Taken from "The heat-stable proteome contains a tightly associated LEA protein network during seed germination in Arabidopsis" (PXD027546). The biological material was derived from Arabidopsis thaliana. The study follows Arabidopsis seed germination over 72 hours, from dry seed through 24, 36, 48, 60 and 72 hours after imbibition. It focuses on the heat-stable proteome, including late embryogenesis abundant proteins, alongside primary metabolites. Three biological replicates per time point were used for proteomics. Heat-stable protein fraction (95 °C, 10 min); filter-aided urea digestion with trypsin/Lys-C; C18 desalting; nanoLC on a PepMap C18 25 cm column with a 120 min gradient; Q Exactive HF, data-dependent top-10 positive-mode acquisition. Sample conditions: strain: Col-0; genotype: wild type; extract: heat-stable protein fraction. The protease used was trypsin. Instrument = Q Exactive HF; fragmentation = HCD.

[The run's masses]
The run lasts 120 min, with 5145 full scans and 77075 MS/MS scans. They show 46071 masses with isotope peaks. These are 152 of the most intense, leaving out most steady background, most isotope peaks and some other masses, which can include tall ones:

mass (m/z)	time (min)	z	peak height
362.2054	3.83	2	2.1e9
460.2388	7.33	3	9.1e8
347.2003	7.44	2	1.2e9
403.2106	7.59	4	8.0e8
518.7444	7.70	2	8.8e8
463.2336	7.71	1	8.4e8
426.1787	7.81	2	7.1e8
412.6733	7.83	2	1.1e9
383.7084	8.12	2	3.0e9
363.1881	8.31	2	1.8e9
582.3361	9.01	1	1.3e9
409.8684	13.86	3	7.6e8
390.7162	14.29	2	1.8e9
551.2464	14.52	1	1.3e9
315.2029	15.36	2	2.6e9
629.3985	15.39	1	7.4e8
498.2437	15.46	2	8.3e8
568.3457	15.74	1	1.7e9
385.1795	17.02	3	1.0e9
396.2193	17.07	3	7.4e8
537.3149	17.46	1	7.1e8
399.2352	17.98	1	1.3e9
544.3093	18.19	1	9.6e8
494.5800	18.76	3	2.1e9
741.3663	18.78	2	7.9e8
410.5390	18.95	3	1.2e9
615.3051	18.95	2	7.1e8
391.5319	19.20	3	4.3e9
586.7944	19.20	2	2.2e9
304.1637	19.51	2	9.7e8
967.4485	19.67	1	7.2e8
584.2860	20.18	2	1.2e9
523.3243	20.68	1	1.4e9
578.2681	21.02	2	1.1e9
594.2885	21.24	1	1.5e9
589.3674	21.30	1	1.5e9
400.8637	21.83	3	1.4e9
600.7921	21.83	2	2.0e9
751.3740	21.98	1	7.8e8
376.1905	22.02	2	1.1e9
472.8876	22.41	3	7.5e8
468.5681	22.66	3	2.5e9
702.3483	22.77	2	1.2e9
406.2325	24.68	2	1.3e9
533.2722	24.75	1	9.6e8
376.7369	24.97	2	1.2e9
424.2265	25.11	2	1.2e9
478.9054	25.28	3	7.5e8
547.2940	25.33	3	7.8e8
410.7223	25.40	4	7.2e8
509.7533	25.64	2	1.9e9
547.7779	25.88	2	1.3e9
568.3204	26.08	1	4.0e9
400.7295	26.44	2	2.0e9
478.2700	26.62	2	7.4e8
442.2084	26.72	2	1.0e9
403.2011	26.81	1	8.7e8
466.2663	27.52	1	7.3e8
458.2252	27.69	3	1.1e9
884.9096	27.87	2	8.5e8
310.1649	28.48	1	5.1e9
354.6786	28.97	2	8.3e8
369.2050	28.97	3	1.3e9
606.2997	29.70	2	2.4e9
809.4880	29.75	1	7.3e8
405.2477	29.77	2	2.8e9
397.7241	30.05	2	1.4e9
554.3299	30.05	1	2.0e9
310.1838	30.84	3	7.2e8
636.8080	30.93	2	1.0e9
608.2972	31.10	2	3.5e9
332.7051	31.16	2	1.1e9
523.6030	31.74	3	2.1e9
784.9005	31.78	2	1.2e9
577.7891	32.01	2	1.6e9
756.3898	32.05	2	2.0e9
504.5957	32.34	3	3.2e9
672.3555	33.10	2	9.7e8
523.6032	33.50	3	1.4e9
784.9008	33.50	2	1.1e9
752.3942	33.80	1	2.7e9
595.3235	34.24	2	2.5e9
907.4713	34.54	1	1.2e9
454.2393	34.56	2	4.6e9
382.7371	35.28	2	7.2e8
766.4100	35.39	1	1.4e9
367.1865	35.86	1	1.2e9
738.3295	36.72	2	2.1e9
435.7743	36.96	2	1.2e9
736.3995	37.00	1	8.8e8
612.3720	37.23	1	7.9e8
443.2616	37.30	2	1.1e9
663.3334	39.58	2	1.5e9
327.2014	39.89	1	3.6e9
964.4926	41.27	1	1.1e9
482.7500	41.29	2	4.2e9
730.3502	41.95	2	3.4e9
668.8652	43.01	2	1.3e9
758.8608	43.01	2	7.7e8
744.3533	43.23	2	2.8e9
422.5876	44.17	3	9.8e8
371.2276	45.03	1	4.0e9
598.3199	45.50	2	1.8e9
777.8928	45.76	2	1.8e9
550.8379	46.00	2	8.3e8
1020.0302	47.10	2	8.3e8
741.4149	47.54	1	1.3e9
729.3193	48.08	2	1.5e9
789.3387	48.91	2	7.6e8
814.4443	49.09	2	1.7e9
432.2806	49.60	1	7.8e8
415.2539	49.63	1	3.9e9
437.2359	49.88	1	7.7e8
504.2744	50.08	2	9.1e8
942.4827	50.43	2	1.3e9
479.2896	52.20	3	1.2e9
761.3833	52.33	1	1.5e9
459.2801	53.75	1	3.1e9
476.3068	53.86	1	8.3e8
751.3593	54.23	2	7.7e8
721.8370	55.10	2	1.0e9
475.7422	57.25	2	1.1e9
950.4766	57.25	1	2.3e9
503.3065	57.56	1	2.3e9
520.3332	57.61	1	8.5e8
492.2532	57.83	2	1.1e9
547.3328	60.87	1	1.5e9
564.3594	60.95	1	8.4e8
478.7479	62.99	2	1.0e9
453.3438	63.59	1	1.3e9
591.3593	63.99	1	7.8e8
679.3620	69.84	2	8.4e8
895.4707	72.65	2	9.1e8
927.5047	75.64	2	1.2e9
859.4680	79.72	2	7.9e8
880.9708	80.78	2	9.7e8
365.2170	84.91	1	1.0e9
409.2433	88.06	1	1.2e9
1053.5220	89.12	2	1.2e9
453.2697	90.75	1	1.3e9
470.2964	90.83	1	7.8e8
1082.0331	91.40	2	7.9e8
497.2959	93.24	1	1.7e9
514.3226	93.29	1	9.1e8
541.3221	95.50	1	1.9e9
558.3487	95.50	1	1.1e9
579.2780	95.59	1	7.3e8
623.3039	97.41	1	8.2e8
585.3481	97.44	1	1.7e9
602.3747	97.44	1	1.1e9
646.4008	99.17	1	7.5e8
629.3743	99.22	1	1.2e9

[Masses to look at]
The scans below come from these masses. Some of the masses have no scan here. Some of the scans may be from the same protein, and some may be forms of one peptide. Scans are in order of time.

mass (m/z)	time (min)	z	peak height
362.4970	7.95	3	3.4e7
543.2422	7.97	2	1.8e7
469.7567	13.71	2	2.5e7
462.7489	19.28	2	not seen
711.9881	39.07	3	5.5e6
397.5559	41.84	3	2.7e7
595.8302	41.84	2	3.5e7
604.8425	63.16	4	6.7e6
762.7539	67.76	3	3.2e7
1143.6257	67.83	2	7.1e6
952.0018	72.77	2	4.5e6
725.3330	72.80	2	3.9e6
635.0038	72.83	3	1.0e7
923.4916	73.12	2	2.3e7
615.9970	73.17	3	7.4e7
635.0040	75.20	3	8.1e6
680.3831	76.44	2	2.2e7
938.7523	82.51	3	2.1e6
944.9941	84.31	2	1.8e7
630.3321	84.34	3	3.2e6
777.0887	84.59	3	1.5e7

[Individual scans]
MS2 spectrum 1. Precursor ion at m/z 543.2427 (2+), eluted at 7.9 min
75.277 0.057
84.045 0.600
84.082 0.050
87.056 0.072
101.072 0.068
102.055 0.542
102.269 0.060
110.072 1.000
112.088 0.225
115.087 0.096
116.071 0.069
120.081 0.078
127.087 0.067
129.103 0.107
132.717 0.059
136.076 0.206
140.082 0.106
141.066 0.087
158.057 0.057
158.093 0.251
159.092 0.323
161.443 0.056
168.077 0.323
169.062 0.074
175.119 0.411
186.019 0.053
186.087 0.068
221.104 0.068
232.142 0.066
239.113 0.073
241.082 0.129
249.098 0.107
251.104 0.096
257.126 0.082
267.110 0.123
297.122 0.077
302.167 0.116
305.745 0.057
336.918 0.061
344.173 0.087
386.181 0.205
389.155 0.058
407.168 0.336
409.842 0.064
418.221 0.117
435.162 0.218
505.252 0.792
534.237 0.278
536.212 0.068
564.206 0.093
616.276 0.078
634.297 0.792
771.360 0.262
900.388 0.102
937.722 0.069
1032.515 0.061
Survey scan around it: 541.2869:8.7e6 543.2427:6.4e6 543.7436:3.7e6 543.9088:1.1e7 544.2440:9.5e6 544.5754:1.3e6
Suggested sequence: QGEHESGWR, high, 99%
Peak assignments:
- immonium E-H2O, 84.045
- a1, 101.072
- immonium E, 102.055
- immonium H, 110.072
- immonium R-NH3, 112.088
- a2, 158.093
- immonium W, 159.092
- b2-H2O, 168.077
- b2-NH3, 169.062
- y1, 175.119
- b2, 186.087
- int(EH-CO), 239.113
- int(EH-H2O), 249.098
- int(EH), 267.110
- b3-H2O, 297.122
- y2-NH3, 344.173
- y6++, 386.181
- y3, 418.221
- b4-NH3, 435.162
- y4, 505.252
- precursor-H2O++, 534.237
- b5-NH3, 564.206
- y5, 634.297
- y6, 771.360

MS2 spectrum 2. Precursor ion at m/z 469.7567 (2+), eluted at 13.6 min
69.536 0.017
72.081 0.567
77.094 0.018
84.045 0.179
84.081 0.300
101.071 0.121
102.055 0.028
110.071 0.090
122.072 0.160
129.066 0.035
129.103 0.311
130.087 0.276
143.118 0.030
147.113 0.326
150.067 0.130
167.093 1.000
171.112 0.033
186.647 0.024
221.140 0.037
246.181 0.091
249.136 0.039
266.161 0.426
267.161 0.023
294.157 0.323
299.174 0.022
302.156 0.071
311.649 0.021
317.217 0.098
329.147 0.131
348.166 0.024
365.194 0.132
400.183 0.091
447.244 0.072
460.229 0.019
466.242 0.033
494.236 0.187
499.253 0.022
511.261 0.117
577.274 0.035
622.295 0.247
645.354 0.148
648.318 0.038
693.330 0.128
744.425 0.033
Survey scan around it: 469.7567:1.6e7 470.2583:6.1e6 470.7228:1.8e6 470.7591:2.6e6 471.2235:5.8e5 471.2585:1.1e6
Suggested sequence: [Carbamidomethyl]-HVAEQAVK, low, 55%; H[Carbamidomethyl]VAEQAVK, very low, 30%
The doubt is over which residue is modified.
Peak assignments (top candidate):
- immonium V, 72.081
- immonium E-H2O, 84.045
- immonium K-NH3, 84.081
- immonium Q, 101.071
- immonium E, 102.055
- immonium H, 110.071
- y1-H2O, 129.103
- y1-NH3, 130.087
- int(VA-CO), 143.118
- y1, 147.113
- a1, 167.093
- int(VA), 171.112
- y2, 246.181
- a2, 266.161
- b2, 294.157
- int(QAV), 299.174
- b5++, 311.649
- y3, 317.217
- int(AEQ), 329.147
- b3, 365.194
- int(AEQA), 400.183
- a4, 466.242
- b4, 494.236
- b5, 622.295
- y6, 645.354
- b6, 693.330
- y7, 744.425

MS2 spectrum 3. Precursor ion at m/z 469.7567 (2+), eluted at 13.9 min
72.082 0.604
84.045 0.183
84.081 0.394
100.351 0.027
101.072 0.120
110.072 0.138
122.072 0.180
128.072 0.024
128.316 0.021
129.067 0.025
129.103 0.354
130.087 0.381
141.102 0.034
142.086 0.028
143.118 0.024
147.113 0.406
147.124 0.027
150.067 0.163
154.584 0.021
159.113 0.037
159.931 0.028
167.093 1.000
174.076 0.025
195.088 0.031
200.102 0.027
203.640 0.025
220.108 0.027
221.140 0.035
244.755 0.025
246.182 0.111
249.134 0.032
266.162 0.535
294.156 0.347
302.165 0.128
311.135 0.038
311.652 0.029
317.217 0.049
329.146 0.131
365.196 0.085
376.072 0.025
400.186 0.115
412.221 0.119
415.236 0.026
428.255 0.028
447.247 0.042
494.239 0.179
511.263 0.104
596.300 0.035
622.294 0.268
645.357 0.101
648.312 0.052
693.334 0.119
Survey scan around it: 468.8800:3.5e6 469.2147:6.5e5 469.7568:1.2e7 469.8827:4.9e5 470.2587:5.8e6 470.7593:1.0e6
Suggested sequence: [Carbamidomethyl]-HVAEQAVK, low, 60%; H[Carbamidomethyl]VAEQAVK, very low, 30%
The doubt is over which residue is modified.
Peak assignments (top candidate):
- immonium V, 72.082
- immonium E-H2O, 84.045
- immonium K-NH3, 84.081
- immonium Q, 101.072
- immonium H, 110.072
- y1-H2O, 129.103
- y1-NH3, 130.087
- y1, 147.113
- a1, 167.093
- b1, 195.088
- int(QA), 200.102
- y2, 246.182
- a2, 266.162
- b2, 294.156
- int(AEQ-H2O), 311.135
- b5++, 311.652
- y3, 317.217
- int(AEQ), 329.146
- b3, 365.196
- int(AEQA), 400.186
- y4-NH3, 428.255
- b4, 494.239
- b5, 622.294
- y6, 645.357
- b6, 693.334

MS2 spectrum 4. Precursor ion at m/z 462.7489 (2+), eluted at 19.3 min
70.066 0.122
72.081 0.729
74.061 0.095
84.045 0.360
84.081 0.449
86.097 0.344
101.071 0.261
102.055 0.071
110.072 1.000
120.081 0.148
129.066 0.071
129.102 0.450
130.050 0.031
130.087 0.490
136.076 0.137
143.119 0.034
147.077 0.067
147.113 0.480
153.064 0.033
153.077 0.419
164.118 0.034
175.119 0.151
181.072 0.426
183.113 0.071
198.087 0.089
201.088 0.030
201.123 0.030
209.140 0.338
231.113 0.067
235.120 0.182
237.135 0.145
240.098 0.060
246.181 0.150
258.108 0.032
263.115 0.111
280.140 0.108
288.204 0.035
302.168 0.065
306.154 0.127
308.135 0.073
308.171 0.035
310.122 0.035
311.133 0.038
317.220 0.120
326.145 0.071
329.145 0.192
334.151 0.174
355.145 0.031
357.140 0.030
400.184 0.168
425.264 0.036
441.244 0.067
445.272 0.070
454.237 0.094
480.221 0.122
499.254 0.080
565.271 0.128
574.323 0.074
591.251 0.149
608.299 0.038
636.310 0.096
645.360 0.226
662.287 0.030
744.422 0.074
Suggested sequence: [Carbamyl]-HVAEQAVK, fairly high, 90%
Peak assignments:
- immonium V, 72.081
- immonium E-H2O, 84.045
- immonium K-NH3, 84.081
- immonium Q, 101.071
- immonium E, 102.055
- immonium H, 110.072
- y1-H2O, 129.102
- y1-NH3, 130.087
- y1, 147.113
- a1, 153.077
- b1, 181.072
- int(AE), 201.088
- int(EQ-H2O), 240.098
- y2, 246.181
- int(EQ), 258.108
- b2, 280.140
- int(AEQ-H2O), 311.133
- y3, 317.220
- int(AEQ), 329.145
- int(AEQA), 400.184
- y4, 445.272
- precursor-NH3++, 454.237
- b4, 480.221
- y5, 574.323
- b5-NH3, 591.251
- y6, 645.360
- b6-NH3, 662.287
- y7, 744.422

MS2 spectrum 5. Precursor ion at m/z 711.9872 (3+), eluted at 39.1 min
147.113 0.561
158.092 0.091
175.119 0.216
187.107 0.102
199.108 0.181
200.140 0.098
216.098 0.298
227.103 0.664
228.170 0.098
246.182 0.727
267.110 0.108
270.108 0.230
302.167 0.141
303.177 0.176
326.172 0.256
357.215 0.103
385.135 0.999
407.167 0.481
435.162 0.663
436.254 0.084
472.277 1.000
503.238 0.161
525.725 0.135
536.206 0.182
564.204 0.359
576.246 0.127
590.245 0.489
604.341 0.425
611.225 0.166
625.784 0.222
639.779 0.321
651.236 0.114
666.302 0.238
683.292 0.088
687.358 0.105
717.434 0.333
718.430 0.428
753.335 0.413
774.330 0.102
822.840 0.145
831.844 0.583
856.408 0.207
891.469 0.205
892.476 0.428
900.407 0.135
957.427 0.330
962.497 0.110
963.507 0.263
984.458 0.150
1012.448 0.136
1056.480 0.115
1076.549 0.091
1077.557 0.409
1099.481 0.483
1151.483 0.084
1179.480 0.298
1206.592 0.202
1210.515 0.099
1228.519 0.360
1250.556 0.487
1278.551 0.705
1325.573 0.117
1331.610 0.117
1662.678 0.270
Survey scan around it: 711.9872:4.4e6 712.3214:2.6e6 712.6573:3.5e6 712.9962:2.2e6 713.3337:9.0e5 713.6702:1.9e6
Suggested sequence: [Gln->pyro-Glu]-QGEHESGWREVPGDDPEVK, high, 99%
Peak assignments:
- y1, 147.113
- y2-H2O, 228.170
- y2, 246.182
- a3, 270.108
- int(EVP), 326.172
- y3-H2O, 357.215
- int(PGDD), 385.135
- a4, 407.167
- b4, 435.162
- y4, 472.277
- b9++, 525.725
- b5, 564.204
- b10++, 590.245
- b11++, 639.779
- b6, 651.236
- b14++, 774.330
- b15-H2O++, 822.840
- b15++, 831.844
- y8, 856.408
- a10, 1151.483
- b10, 1179.480
- a11, 1250.556
- b11, 1278.551
- b15, 1662.678

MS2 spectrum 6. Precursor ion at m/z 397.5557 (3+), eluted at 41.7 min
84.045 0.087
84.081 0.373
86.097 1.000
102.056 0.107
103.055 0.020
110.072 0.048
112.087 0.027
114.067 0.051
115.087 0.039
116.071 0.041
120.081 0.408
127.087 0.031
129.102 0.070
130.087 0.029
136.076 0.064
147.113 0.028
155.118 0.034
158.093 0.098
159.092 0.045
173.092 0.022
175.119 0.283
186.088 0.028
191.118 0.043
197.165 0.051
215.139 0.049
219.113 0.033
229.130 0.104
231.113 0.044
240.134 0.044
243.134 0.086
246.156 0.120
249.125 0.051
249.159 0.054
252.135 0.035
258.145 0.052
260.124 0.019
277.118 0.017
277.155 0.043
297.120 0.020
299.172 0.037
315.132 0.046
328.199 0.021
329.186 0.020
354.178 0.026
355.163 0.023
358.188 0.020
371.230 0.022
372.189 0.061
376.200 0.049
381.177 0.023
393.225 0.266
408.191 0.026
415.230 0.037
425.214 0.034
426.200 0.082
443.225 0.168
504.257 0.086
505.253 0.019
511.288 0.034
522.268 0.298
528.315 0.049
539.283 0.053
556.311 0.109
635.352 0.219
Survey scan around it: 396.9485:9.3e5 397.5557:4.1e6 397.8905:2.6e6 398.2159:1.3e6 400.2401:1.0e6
Suggested sequence: KENALLEFAR, high, 99%
Peak assignments:
- immonium E-H2O, 84.045
- immonium K-NH3, 84.081
- immonium L/I, 86.097
- immonium E, 102.056
- immonium R-NH3, 112.087
- immonium F, 120.081
- y1-NH3, 158.093
- y1, 175.119
- int(NA), 186.088
- int(FA-CO), 191.118
- int(LE-CO), 215.139
- int(FA), 219.113
- y2-NH3, 229.130
- b2-H2O, 240.134
- int(LE), 243.134
- y2, 246.156
- int(EF-CO), 249.125
- b2, 258.145
- int(EF), 277.118
- int(ENA-H2O), 297.120
- int(NAL), 299.172
- int(ENA), 315.132
- b3-H2O, 354.178
- b3-NH3, 355.163
- b3, 372.189
- y3-NH3, 376.200
- y3, 393.225
- a4, 415.230
- b4-H2O, 425.214
- b4-NH3, 426.200
- b4, 443.225
- y4-H2O, 504.257
- y4, 522.268
- a5, 528.315
- b5-NH3, 539.283
- b5, 556.311
- y5, 635.352

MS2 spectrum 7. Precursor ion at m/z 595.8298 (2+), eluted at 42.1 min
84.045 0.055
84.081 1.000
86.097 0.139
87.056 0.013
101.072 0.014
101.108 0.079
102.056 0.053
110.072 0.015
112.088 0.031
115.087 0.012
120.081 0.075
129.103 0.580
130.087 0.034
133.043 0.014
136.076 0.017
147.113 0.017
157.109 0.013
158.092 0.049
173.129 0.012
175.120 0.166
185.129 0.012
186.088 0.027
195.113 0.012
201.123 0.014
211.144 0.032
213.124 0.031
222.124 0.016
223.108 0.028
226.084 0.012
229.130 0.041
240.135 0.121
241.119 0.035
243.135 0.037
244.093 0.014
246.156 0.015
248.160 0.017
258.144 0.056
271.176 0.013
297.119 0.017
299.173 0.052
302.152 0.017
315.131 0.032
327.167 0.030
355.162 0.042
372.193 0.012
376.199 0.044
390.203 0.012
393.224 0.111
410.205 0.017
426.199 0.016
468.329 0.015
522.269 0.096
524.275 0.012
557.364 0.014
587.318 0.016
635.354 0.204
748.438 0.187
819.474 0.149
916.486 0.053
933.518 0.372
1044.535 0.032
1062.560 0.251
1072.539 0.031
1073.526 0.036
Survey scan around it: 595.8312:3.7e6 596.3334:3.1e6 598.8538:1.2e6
The same neutral mass as scan 6, in a different charge state and at about the same time. Shared peaks include scan 6's b2, b3, y1, y2, y3, y4 and y5.
Suggested sequence: KENALLEFAR, high, 99%
Peak assignments:
- immonium E-H2O, 84.045
- immonium K-NH3, 84.081
- immonium L/I, 86.097
- immonium N, 87.056
- a1, 101.108
- immonium E, 102.056
- immonium R-NH3, 112.088
- immonium F, 120.081
- y1-H2O, 157.109
- y1-NH3, 158.092
- y1, 175.120
- int(AL), 185.129
- int(NA), 186.088
- int(EN-H2O), 226.084
- y2-NH3, 229.130
- b2-H2O, 240.135
- b2-NH3, 241.119
- int(LE), 243.135
- int(EN), 244.093
- y2, 246.156
- b2, 258.144
- int(ENA-H2O), 297.119
- int(NAL), 299.173
- int(ENA), 315.131
- b3-NH3, 355.162
- b3, 372.193
- y3-NH3, 376.199
- int(LEF), 390.203
- y3, 393.224
- b4-NH3, 426.199
- y4, 522.269
- precursor-NH3++, 587.318
- y5, 635.354
- y6, 748.438
- y7, 819.474
- y8-NH3, 916.486
- y8, 933.518
- y9, 1062.560

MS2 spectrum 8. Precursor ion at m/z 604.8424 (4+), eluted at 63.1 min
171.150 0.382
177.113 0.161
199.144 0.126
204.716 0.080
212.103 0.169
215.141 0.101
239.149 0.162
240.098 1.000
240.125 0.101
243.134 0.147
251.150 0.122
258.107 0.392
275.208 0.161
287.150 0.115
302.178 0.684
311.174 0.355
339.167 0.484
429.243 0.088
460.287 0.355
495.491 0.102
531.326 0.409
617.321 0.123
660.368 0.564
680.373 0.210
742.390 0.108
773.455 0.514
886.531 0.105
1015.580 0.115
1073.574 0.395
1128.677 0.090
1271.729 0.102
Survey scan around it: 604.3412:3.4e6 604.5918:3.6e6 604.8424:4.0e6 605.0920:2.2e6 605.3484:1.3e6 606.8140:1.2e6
Suggested sequence: EQVVAGTLHHLTLEILEAGQKK selected as M+2, fairly high, 90%
Peak assignments:
- int(VV-CO), 171.150
- int(VV), 199.144
- int(TL), 215.141
- b2-H2O, 240.098
- int(LE), 243.134
- int(LH), 251.150
- b2, 258.107
- y2, 275.208
- b3-H2O, 339.167
- y4, 460.287
- y5, 531.326
- y6, 660.368
- y7, 773.455
- y8, 886.531
- y9, 1015.580
- y10, 1128.677

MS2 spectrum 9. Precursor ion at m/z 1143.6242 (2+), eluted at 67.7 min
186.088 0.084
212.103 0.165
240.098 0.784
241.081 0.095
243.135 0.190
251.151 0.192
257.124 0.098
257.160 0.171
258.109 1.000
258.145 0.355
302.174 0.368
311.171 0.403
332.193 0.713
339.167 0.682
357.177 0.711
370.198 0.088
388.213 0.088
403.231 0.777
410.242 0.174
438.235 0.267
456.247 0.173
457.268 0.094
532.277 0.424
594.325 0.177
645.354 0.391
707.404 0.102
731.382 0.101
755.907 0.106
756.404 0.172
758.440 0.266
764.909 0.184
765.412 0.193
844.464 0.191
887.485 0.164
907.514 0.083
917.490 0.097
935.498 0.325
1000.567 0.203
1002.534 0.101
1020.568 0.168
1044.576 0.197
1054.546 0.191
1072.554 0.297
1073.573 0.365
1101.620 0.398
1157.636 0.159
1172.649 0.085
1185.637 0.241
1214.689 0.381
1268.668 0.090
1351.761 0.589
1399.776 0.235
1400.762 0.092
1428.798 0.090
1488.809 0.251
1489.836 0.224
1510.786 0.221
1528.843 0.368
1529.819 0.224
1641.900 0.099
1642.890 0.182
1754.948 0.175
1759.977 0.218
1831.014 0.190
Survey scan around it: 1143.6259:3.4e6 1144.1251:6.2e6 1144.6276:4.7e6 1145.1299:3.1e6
Suggested sequence: EQVVAGTLHHLTLEILEAGQK, high, 99%
Peak assignments:
- int(GQ), 186.088
- b2-H2O, 240.098
- b2-NH3, 241.081
- int(LE), 243.135
- int(LH), 251.151
- int(AGQ), 257.124
- y2-H2O, 257.160
- b2, 258.109
- y2-NH3, 258.145
- y3, 332.193
- b3-H2O, 339.167
- b3, 357.177
- int(LHH), 388.213
- y4, 403.231
- b4-H2O, 438.235
- b4, 456.247
- int(LTLE), 457.268
- y5, 532.277
- y6, 645.354
- b14-H2O++, 755.907
- b14-NH3++, 756.404
- y7, 758.440
- b14++, 764.909
- b14++ isotope, 765.412
- y8, 887.485
- b9-H2O, 917.490
- b9, 935.498
- y9, 1000.567
- b10-H2O, 1054.546
- b10, 1072.554
- y10, 1101.620
- b11, 1185.637
- y11, 1214.689
- b12-H2O, 1268.668
- y12, 1351.761
- b13, 1399.776
- y13, 1488.809
- b14-H2O, 1510.786
- b15, 1641.900
- b15 isotope, 1642.890
- y16, 1759.977
- y17, 1831.014

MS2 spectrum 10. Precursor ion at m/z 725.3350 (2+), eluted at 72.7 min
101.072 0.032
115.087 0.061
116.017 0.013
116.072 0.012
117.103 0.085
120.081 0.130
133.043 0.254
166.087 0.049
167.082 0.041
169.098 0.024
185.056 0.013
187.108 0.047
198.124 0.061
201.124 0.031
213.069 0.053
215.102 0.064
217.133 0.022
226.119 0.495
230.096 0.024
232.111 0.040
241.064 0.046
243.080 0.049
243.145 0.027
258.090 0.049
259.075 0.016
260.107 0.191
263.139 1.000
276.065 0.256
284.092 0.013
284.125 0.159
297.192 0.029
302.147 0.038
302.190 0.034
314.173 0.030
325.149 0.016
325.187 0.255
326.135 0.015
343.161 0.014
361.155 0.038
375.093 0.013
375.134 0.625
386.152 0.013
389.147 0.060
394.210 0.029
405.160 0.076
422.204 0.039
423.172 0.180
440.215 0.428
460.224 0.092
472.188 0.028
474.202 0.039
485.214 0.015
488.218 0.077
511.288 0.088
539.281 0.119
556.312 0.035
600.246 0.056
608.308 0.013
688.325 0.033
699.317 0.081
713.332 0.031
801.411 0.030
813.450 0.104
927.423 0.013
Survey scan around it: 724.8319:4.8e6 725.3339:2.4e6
Suggested sequence: no confident match

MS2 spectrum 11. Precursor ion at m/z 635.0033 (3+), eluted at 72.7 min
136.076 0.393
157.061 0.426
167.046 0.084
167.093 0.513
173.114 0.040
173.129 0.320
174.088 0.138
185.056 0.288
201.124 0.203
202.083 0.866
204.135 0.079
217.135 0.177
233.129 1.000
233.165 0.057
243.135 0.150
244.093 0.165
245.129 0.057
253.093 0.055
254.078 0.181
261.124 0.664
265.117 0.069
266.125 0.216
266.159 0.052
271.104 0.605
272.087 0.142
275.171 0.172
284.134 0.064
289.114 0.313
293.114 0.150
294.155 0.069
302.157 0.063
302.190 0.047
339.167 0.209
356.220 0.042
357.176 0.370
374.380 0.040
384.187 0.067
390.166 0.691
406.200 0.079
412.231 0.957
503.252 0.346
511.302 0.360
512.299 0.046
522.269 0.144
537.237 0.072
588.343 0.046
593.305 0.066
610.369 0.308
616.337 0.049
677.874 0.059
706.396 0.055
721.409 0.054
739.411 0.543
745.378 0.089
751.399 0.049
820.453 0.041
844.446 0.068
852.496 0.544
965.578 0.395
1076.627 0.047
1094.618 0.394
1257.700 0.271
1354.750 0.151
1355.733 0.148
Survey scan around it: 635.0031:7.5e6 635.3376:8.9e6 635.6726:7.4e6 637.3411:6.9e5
Suggested sequence: none found

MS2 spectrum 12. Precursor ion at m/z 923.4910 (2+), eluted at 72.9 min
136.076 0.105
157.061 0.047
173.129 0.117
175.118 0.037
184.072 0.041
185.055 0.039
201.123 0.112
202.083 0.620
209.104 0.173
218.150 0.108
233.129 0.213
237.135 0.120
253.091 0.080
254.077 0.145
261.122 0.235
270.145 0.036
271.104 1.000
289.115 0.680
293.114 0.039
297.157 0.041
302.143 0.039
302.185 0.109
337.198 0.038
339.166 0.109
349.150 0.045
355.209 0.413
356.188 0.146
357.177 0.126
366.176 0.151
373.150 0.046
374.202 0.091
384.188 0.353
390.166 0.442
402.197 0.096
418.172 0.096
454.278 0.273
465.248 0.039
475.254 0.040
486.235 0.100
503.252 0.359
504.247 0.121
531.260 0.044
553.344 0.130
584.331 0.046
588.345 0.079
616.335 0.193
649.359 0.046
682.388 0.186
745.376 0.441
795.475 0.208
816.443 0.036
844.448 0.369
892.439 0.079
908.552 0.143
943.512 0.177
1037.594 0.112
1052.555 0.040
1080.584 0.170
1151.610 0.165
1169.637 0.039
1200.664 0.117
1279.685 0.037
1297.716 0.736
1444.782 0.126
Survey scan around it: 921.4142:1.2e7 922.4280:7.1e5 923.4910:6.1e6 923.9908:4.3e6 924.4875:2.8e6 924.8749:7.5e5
Suggested sequence: SNSLFPYELLEVVHAK, high, 99%
Peak assignments:
- immonium Y, 136.076
- b2-H2O, 184.072
- b2-NH3, 185.055
- y2-NH3, 201.123
- b2, 202.083
- int(HA), 209.104
- y2, 218.150
- int(VH), 237.135
- a3, 261.122
- b3-H2O, 271.104
- b3, 289.115
- int(YE), 293.114
- y3-H2O, 337.198
- y3, 355.209
- a4, 374.202
- b4-H2O, 384.188
- int(PYE), 390.166
- b4, 402.197
- y4, 454.278
- int(EVVH), 465.248
- int(PYEL), 503.252
- b5-H2O, 531.260
- y5, 553.344
- int(PYELL), 616.335
- y11++, 649.359
- y6, 682.388
- int(PYELLE), 745.376
- y7, 795.475
- y8, 908.552
- y9, 1037.594
- y10, 1200.664
- y11, 1297.716
- y12, 1444.782

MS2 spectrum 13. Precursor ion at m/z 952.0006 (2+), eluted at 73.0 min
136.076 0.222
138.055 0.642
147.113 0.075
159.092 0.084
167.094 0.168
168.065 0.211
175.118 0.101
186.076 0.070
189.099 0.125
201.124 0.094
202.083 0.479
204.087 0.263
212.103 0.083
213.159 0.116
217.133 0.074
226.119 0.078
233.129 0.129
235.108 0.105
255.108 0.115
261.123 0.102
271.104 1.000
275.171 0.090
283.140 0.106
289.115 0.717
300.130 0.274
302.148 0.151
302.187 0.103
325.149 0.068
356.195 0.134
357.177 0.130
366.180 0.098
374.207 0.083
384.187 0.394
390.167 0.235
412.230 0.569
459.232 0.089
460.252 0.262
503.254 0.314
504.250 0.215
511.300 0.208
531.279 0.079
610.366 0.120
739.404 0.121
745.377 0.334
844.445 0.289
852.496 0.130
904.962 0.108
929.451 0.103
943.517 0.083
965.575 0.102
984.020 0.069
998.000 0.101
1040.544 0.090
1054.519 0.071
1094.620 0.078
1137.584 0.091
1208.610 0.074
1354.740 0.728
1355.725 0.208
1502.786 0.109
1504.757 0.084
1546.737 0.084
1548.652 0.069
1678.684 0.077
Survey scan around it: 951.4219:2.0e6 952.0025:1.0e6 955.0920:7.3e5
Compared with scan 12, this peptide measures about 57.02 Da heavier. Recurring here: scan 12's b2 and b3. Shifted by that mass: scan 12's y3 to 412.230, y4 to 511.300, y5 to 610.366, y6 to 739.404, y7 to 852.496.
Suggested sequence: SNSLFPYELLEVVH[Carbamidomethyl]AK, low, 60%
Peak assignments:
- immonium Y, 136.076
- y1, 147.113
- y2-NH3, 201.124
- b2, 202.083
- a3, 261.123
- b3-H2O, 271.104
- b3, 289.115
- b4-H2O, 384.187
- int(PYE), 390.167
- y3, 412.230
- int(PYEL), 503.254
- y4, 511.300
- y5, 610.366
- y6, 739.404
- int(PYELLE), 745.377
- y7, 852.496
- y8, 965.575
- y9, 1094.620
- y11, 1354.740

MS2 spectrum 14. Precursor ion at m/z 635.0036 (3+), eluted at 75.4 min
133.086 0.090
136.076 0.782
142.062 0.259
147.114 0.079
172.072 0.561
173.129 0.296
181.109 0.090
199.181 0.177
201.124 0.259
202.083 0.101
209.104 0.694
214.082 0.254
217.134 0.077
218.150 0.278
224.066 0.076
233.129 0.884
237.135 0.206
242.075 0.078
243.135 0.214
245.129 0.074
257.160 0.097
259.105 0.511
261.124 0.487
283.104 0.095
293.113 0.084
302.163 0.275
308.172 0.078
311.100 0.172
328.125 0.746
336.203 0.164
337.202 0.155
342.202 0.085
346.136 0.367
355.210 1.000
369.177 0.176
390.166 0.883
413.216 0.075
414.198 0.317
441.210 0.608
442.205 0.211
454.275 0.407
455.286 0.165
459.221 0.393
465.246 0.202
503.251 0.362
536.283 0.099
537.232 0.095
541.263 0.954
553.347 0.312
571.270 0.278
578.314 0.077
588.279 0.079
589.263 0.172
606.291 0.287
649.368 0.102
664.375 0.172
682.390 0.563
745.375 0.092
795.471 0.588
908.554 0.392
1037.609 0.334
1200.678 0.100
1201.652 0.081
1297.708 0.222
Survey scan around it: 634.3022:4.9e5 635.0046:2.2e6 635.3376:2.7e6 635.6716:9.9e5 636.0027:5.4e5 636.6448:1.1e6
Compared with scan 12, this peptide measures about 57.02 Da heavier. Recurring here: that scan's y5, y6, y7, y8, y9, y10, y11 and y11++. Shifted by that mass: that scan's b2 to 259.105, b3 to 346.136, b4 to 459.221.
Suggested sequence: [Carbamidomethyl]-SNSLFPYELLEVVHAK, medium, 75%
Peak assignments:
- immonium Y, 136.076
- y1, 147.114
- int(HA-CO), 181.109
- y2-NH3, 201.124
- int(NS), 202.083
- int(HA), 209.104
- int(FP-CO), 217.134
- y2, 218.150
- int(PY-CO), 233.129
- int(VH), 237.135
- b2-NH3, 242.075
- int(EL), 243.135
- int(FP), 245.129
- b2, 259.105
- int(PY), 261.124
- int(YE), 293.113
- int(VHA), 308.172
- b3-H2O, 328.125
- int(VVH), 336.203
- y3-H2O, 337.202
- int(LEV), 342.202
- b3, 346.136
- y3, 355.210
- int(PYE), 390.166
- b4-H2O, 441.210
- y4, 454.275
- int(LLEV), 455.286
- b4, 459.221
- int(EVVH), 465.246
- int(PYEL), 503.251
- y5, 553.347
- b5-H2O, 588.279
- b5-NH3, 589.263
- b5, 606.291
- y11++, 649.368
- y6-H2O, 664.375
- y6, 682.390
- int(PYELLE), 745.375
- y7, 795.471
- y8, 908.554
- y9, 1037.609
- y10, 1200.678
- y11, 1297.708

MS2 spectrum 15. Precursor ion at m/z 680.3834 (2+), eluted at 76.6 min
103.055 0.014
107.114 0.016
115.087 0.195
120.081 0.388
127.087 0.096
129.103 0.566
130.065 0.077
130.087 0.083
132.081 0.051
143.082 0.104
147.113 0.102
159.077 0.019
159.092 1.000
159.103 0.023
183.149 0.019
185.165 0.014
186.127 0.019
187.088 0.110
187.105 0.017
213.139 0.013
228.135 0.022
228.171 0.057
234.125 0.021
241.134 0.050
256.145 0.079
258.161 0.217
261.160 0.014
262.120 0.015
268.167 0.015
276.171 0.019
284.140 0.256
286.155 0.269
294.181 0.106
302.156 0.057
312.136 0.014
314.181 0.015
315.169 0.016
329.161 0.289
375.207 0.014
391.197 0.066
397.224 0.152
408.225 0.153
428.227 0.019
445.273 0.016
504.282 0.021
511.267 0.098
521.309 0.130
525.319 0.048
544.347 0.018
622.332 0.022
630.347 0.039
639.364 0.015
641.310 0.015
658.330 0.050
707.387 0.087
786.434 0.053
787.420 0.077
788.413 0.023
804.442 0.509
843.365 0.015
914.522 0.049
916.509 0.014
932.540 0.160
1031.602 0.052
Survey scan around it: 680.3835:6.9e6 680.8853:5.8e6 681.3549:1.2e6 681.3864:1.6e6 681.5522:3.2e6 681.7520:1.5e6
Suggested sequence: [Carbamyl]-VWVKPWLNFK, fairly high, 90%
Peak assignments:
- a1, 115.087
- immonium F, 120.081
- y1-H2O, 129.103
- y1-NH3, 130.087
- b1, 143.082
- y1, 147.113
- immonium W, 159.092
- int(LN), 228.135
- int(VK), 228.171
- int(NF-CO), 234.125
- int(PW-CO), 256.145
- int(WV-CO), 258.161
- int(NF), 262.120
- y2-H2O, 276.171
- int(PW), 284.140
- int(WV), 286.155
- y2, 294.181
- b2, 329.161
- y3-NH3, 391.197
- int(PWL), 397.224
- y3, 408.225
- b3, 428.227
- y4-NH3, 504.282
- int(PWLN), 511.267
- y4, 521.309
- int(KPWL), 525.319
- y5, 707.387
- y6-NH3, 787.420
- y6, 804.442
- y7, 932.540
- y8, 1031.602

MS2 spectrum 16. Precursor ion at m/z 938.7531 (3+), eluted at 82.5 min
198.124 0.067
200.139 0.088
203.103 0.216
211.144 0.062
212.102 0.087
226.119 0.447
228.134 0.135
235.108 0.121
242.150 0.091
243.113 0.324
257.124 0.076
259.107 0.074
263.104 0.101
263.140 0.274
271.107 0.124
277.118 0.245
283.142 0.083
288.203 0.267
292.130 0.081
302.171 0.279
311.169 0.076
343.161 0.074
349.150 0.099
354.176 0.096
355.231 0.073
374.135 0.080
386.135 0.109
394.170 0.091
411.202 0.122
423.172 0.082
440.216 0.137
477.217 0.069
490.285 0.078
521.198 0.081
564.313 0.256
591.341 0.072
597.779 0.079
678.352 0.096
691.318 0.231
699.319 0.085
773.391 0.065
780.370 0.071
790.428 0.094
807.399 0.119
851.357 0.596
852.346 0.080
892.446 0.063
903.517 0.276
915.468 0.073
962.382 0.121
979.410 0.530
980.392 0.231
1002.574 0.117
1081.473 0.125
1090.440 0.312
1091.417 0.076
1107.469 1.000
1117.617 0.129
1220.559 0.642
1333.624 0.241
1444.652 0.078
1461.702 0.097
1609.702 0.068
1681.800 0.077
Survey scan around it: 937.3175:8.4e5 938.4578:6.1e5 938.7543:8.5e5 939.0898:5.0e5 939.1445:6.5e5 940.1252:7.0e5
Suggested sequence: no peptide assigned

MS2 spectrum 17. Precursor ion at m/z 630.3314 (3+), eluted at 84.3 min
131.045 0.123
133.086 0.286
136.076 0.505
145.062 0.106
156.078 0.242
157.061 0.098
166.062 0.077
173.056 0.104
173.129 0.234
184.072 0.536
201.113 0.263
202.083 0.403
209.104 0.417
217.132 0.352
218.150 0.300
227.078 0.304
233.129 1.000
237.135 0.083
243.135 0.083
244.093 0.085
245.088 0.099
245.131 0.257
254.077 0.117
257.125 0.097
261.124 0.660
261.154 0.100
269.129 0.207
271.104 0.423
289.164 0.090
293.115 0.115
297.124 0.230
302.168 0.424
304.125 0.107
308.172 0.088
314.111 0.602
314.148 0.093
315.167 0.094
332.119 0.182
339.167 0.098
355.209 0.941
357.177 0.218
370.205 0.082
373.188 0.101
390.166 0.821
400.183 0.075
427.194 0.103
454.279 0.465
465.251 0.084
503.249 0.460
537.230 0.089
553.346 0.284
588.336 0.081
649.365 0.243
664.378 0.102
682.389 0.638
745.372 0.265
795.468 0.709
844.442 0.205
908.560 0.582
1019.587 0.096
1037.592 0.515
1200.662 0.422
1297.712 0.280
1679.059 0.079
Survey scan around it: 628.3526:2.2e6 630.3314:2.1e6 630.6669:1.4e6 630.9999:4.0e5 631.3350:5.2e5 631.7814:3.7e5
Against scan 12, this peptide measures about 43.00 Da heavier. Recurring here: scan 12's y5, y6, y7, y8, y9, y10, y11 and y11++. Shifted by that mass: that scan's b2 to 245.088, b3 to 332.119.
Suggested sequence: [Carbamyl]-SNSLFPYELLEVVHAK, fairly high, 85%
Peak assignments:
- b1, 131.045
- immonium Y, 136.076
- int(NS-H2O), 184.072
- int(NS), 202.083
- int(HA), 209.104
- int(FP-CO), 217.132
- y2, 218.150
- b2-H2O, 227.078
- int(PY-CO), 233.129
- int(VH), 237.135
- int(EL), 243.135
- b2, 245.088
- int(FP), 245.131
- int(PY), 261.124
- int(YE), 293.115
- a3, 304.125
- int(VHA), 308.172
- b3-H2O, 314.111
- int(NSL), 315.167
- b3, 332.119
- y3, 355.209
- int(PYE), 390.166
- b4-H2O, 427.194
- y4, 454.279
- int(PYEL), 503.249
- y5, 553.346
- y11++, 649.365
- y6-H2O, 664.378
- y6, 682.389
- int(PYELLE), 745.372
- y7, 795.468
- y8, 908.560
- y9-H2O, 1019.587
- y9, 1037.592
- y10, 1200.662
- y11, 1297.712

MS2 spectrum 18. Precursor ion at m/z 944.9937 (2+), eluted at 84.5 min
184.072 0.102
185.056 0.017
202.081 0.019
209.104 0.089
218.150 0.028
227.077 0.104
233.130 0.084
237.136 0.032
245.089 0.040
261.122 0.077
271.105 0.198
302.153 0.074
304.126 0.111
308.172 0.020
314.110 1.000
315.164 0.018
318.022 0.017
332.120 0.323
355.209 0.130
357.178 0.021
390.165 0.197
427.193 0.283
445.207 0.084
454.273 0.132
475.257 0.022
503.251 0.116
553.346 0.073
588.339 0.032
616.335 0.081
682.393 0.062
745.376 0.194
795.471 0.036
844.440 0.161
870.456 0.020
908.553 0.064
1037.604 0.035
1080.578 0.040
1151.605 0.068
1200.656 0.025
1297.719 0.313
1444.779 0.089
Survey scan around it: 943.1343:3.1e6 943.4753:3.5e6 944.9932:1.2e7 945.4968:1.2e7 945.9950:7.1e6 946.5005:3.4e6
Same neutral mass as scan 17, at another charge and at about the same time. Recurring here: scan 17's y4, y5, y6, y7, y8, y9, y10 and y11.
Suggested sequence: [Carbamyl]-SNSLFPYELLEVVHAK, fairly high, 90%
Peak assignments:
- int(NS-H2O), 184.072
- int(NS), 202.081
- int(HA), 209.104
- y2, 218.150
- b2-H2O, 227.077
- int(PY-CO), 233.130
- int(VH), 237.136
- b2, 245.089
- int(PY), 261.122
- a3, 304.126
- int(VHA), 308.172
- b3-H2O, 314.110
- int(NSL), 315.164
- b3, 332.120
- y3, 355.209
- int(PYE), 390.165
- b4-H2O, 427.193
- b4, 445.207
- y4, 454.273
- int(PYEL), 503.251
- y5, 553.346
- int(PYELL), 616.335
- y6, 682.393
- int(PYELLE), 745.376
- y7, 795.471
- y8, 908.553
- y9, 1037.604
- y10, 1200.656
- y11, 1297.719
- y12, 1444.779

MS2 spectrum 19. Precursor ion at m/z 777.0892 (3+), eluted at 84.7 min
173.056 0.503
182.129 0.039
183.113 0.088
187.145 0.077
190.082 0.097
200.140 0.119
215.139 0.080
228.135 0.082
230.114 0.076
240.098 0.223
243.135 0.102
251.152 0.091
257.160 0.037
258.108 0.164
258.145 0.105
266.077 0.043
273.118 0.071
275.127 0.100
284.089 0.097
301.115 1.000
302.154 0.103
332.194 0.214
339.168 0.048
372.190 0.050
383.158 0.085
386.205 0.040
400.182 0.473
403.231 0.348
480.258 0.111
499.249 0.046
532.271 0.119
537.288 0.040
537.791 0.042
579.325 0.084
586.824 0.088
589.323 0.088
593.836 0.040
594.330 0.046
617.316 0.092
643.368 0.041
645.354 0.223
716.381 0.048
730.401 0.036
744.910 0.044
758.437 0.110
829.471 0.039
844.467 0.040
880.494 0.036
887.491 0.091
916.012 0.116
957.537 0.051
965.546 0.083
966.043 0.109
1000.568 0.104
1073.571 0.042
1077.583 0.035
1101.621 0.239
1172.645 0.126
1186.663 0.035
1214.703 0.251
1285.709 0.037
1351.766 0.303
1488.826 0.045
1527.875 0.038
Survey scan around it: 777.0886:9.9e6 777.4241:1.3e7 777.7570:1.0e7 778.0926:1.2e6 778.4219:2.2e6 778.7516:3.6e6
Relative to scan 9, this peptide measures about 43.01 Da heavier. Shared peaks include that scan's y6, y7, y8, y9, y10, y11, y12 and y13. Shifted by that mass: that scan's b2 to 301.115, b3 to 400.182, b4 to 499.249.
Suggested sequence: [Carbamyl]-EQVVAGTLHHLTLEILEAGQK, fairly high, 90%
Peak assignments:
- b1, 173.056
- int(TL-CO), 187.145
- int(QV-CO), 200.140
- int(TL), 215.139
- int(QV), 228.135
- int(AGT), 230.114
- int(EAG-H2O), 240.098
- int(LE), 243.135
- int(LH), 251.152
- y2-H2O, 257.160
- int(EAG), 258.108
- y2-NH3, 258.145
- a2, 273.118
- int(HH), 275.127
- b2-NH3, 284.089
- b2, 301.115
- y3, 332.194
- a3, 372.190
- b3-NH3, 383.158
- y4-NH3, 386.205
- b3, 400.182
- y4, 403.231
- b4, 499.249
- y5, 532.271
- y6, 645.354
- y13++, 744.910
- y7, 758.437
- y16++, 880.494
- y8, 887.491
- y17++, 916.012
- y18++, 965.546
- y18++ isotope, 966.043
- y9, 1000.568
- y10, 1101.621
- y11, 1214.703
- y12, 1351.766
- y13, 1488.826

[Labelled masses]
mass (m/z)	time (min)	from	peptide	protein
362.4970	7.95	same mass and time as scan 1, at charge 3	QGEHESGWR	CYS6
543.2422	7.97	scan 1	QGEHESGWR	CYS6
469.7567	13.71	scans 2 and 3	[Carbamidomethyl]-HVAEQAVK (site uncertain)	CYS6
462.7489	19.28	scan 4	[Carbamyl]-HVAEQAVK	CYS6
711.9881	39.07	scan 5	[Gln->pyro-Glu]-QGEHESGWREVPGDDPEVK	CYS6
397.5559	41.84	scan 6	KENALLEFAR	CYS6
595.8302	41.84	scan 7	KENALLEFAR	CYS6
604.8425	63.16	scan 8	EQVVAGTLHHLTLEILEAGQKK selected as M+2	CYS6
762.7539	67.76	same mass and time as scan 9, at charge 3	EQVVAGTLHHLTLEILEAGQK	CYS6
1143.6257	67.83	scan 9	EQVVAGTLHHLTLEILEAGQK	CYS6
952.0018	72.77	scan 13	SNSLFPYELLEVVH[Carbamidomethyl]AK (uncertain)	CYS6, if the peptide is right
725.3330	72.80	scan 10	no label	-
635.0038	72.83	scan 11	no label	-
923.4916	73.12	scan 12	SNSLFPYELLEVVHAK	CYS6
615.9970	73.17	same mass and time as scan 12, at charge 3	SNSLFPYELLEVVHAK	CYS6
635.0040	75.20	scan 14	[Carbamidomethyl]-SNSLFPYELLEVVHAK (uncertain)	CYS6, if the peptide is right
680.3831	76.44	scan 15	[Carbamyl]-VWVKPWLNFK	CYS6
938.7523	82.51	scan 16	no label	-
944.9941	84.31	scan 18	[Carbamyl]-SNSLFPYELLEVVHAK	CYS6
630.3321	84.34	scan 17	[Carbamyl]-SNSLFPYELLEVVHAK	CYS6
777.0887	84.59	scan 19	[Carbamyl]-EQVVAGTLHHLTLEILEAGQK	CYS6

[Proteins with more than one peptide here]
- Scans 1, 2, 3, 4, 5, 6, 7, 8, 9, 12, 15, 17, 18 and 19: 8 peptides of Cysteine proteinase inhibitor 6 (CYS6, Q8H0X6). These scans cover residues 66-75, 81-102, 108-117, 140-166 and 172-187 of its 234 residues. Scans 13 and 14 may belong here too.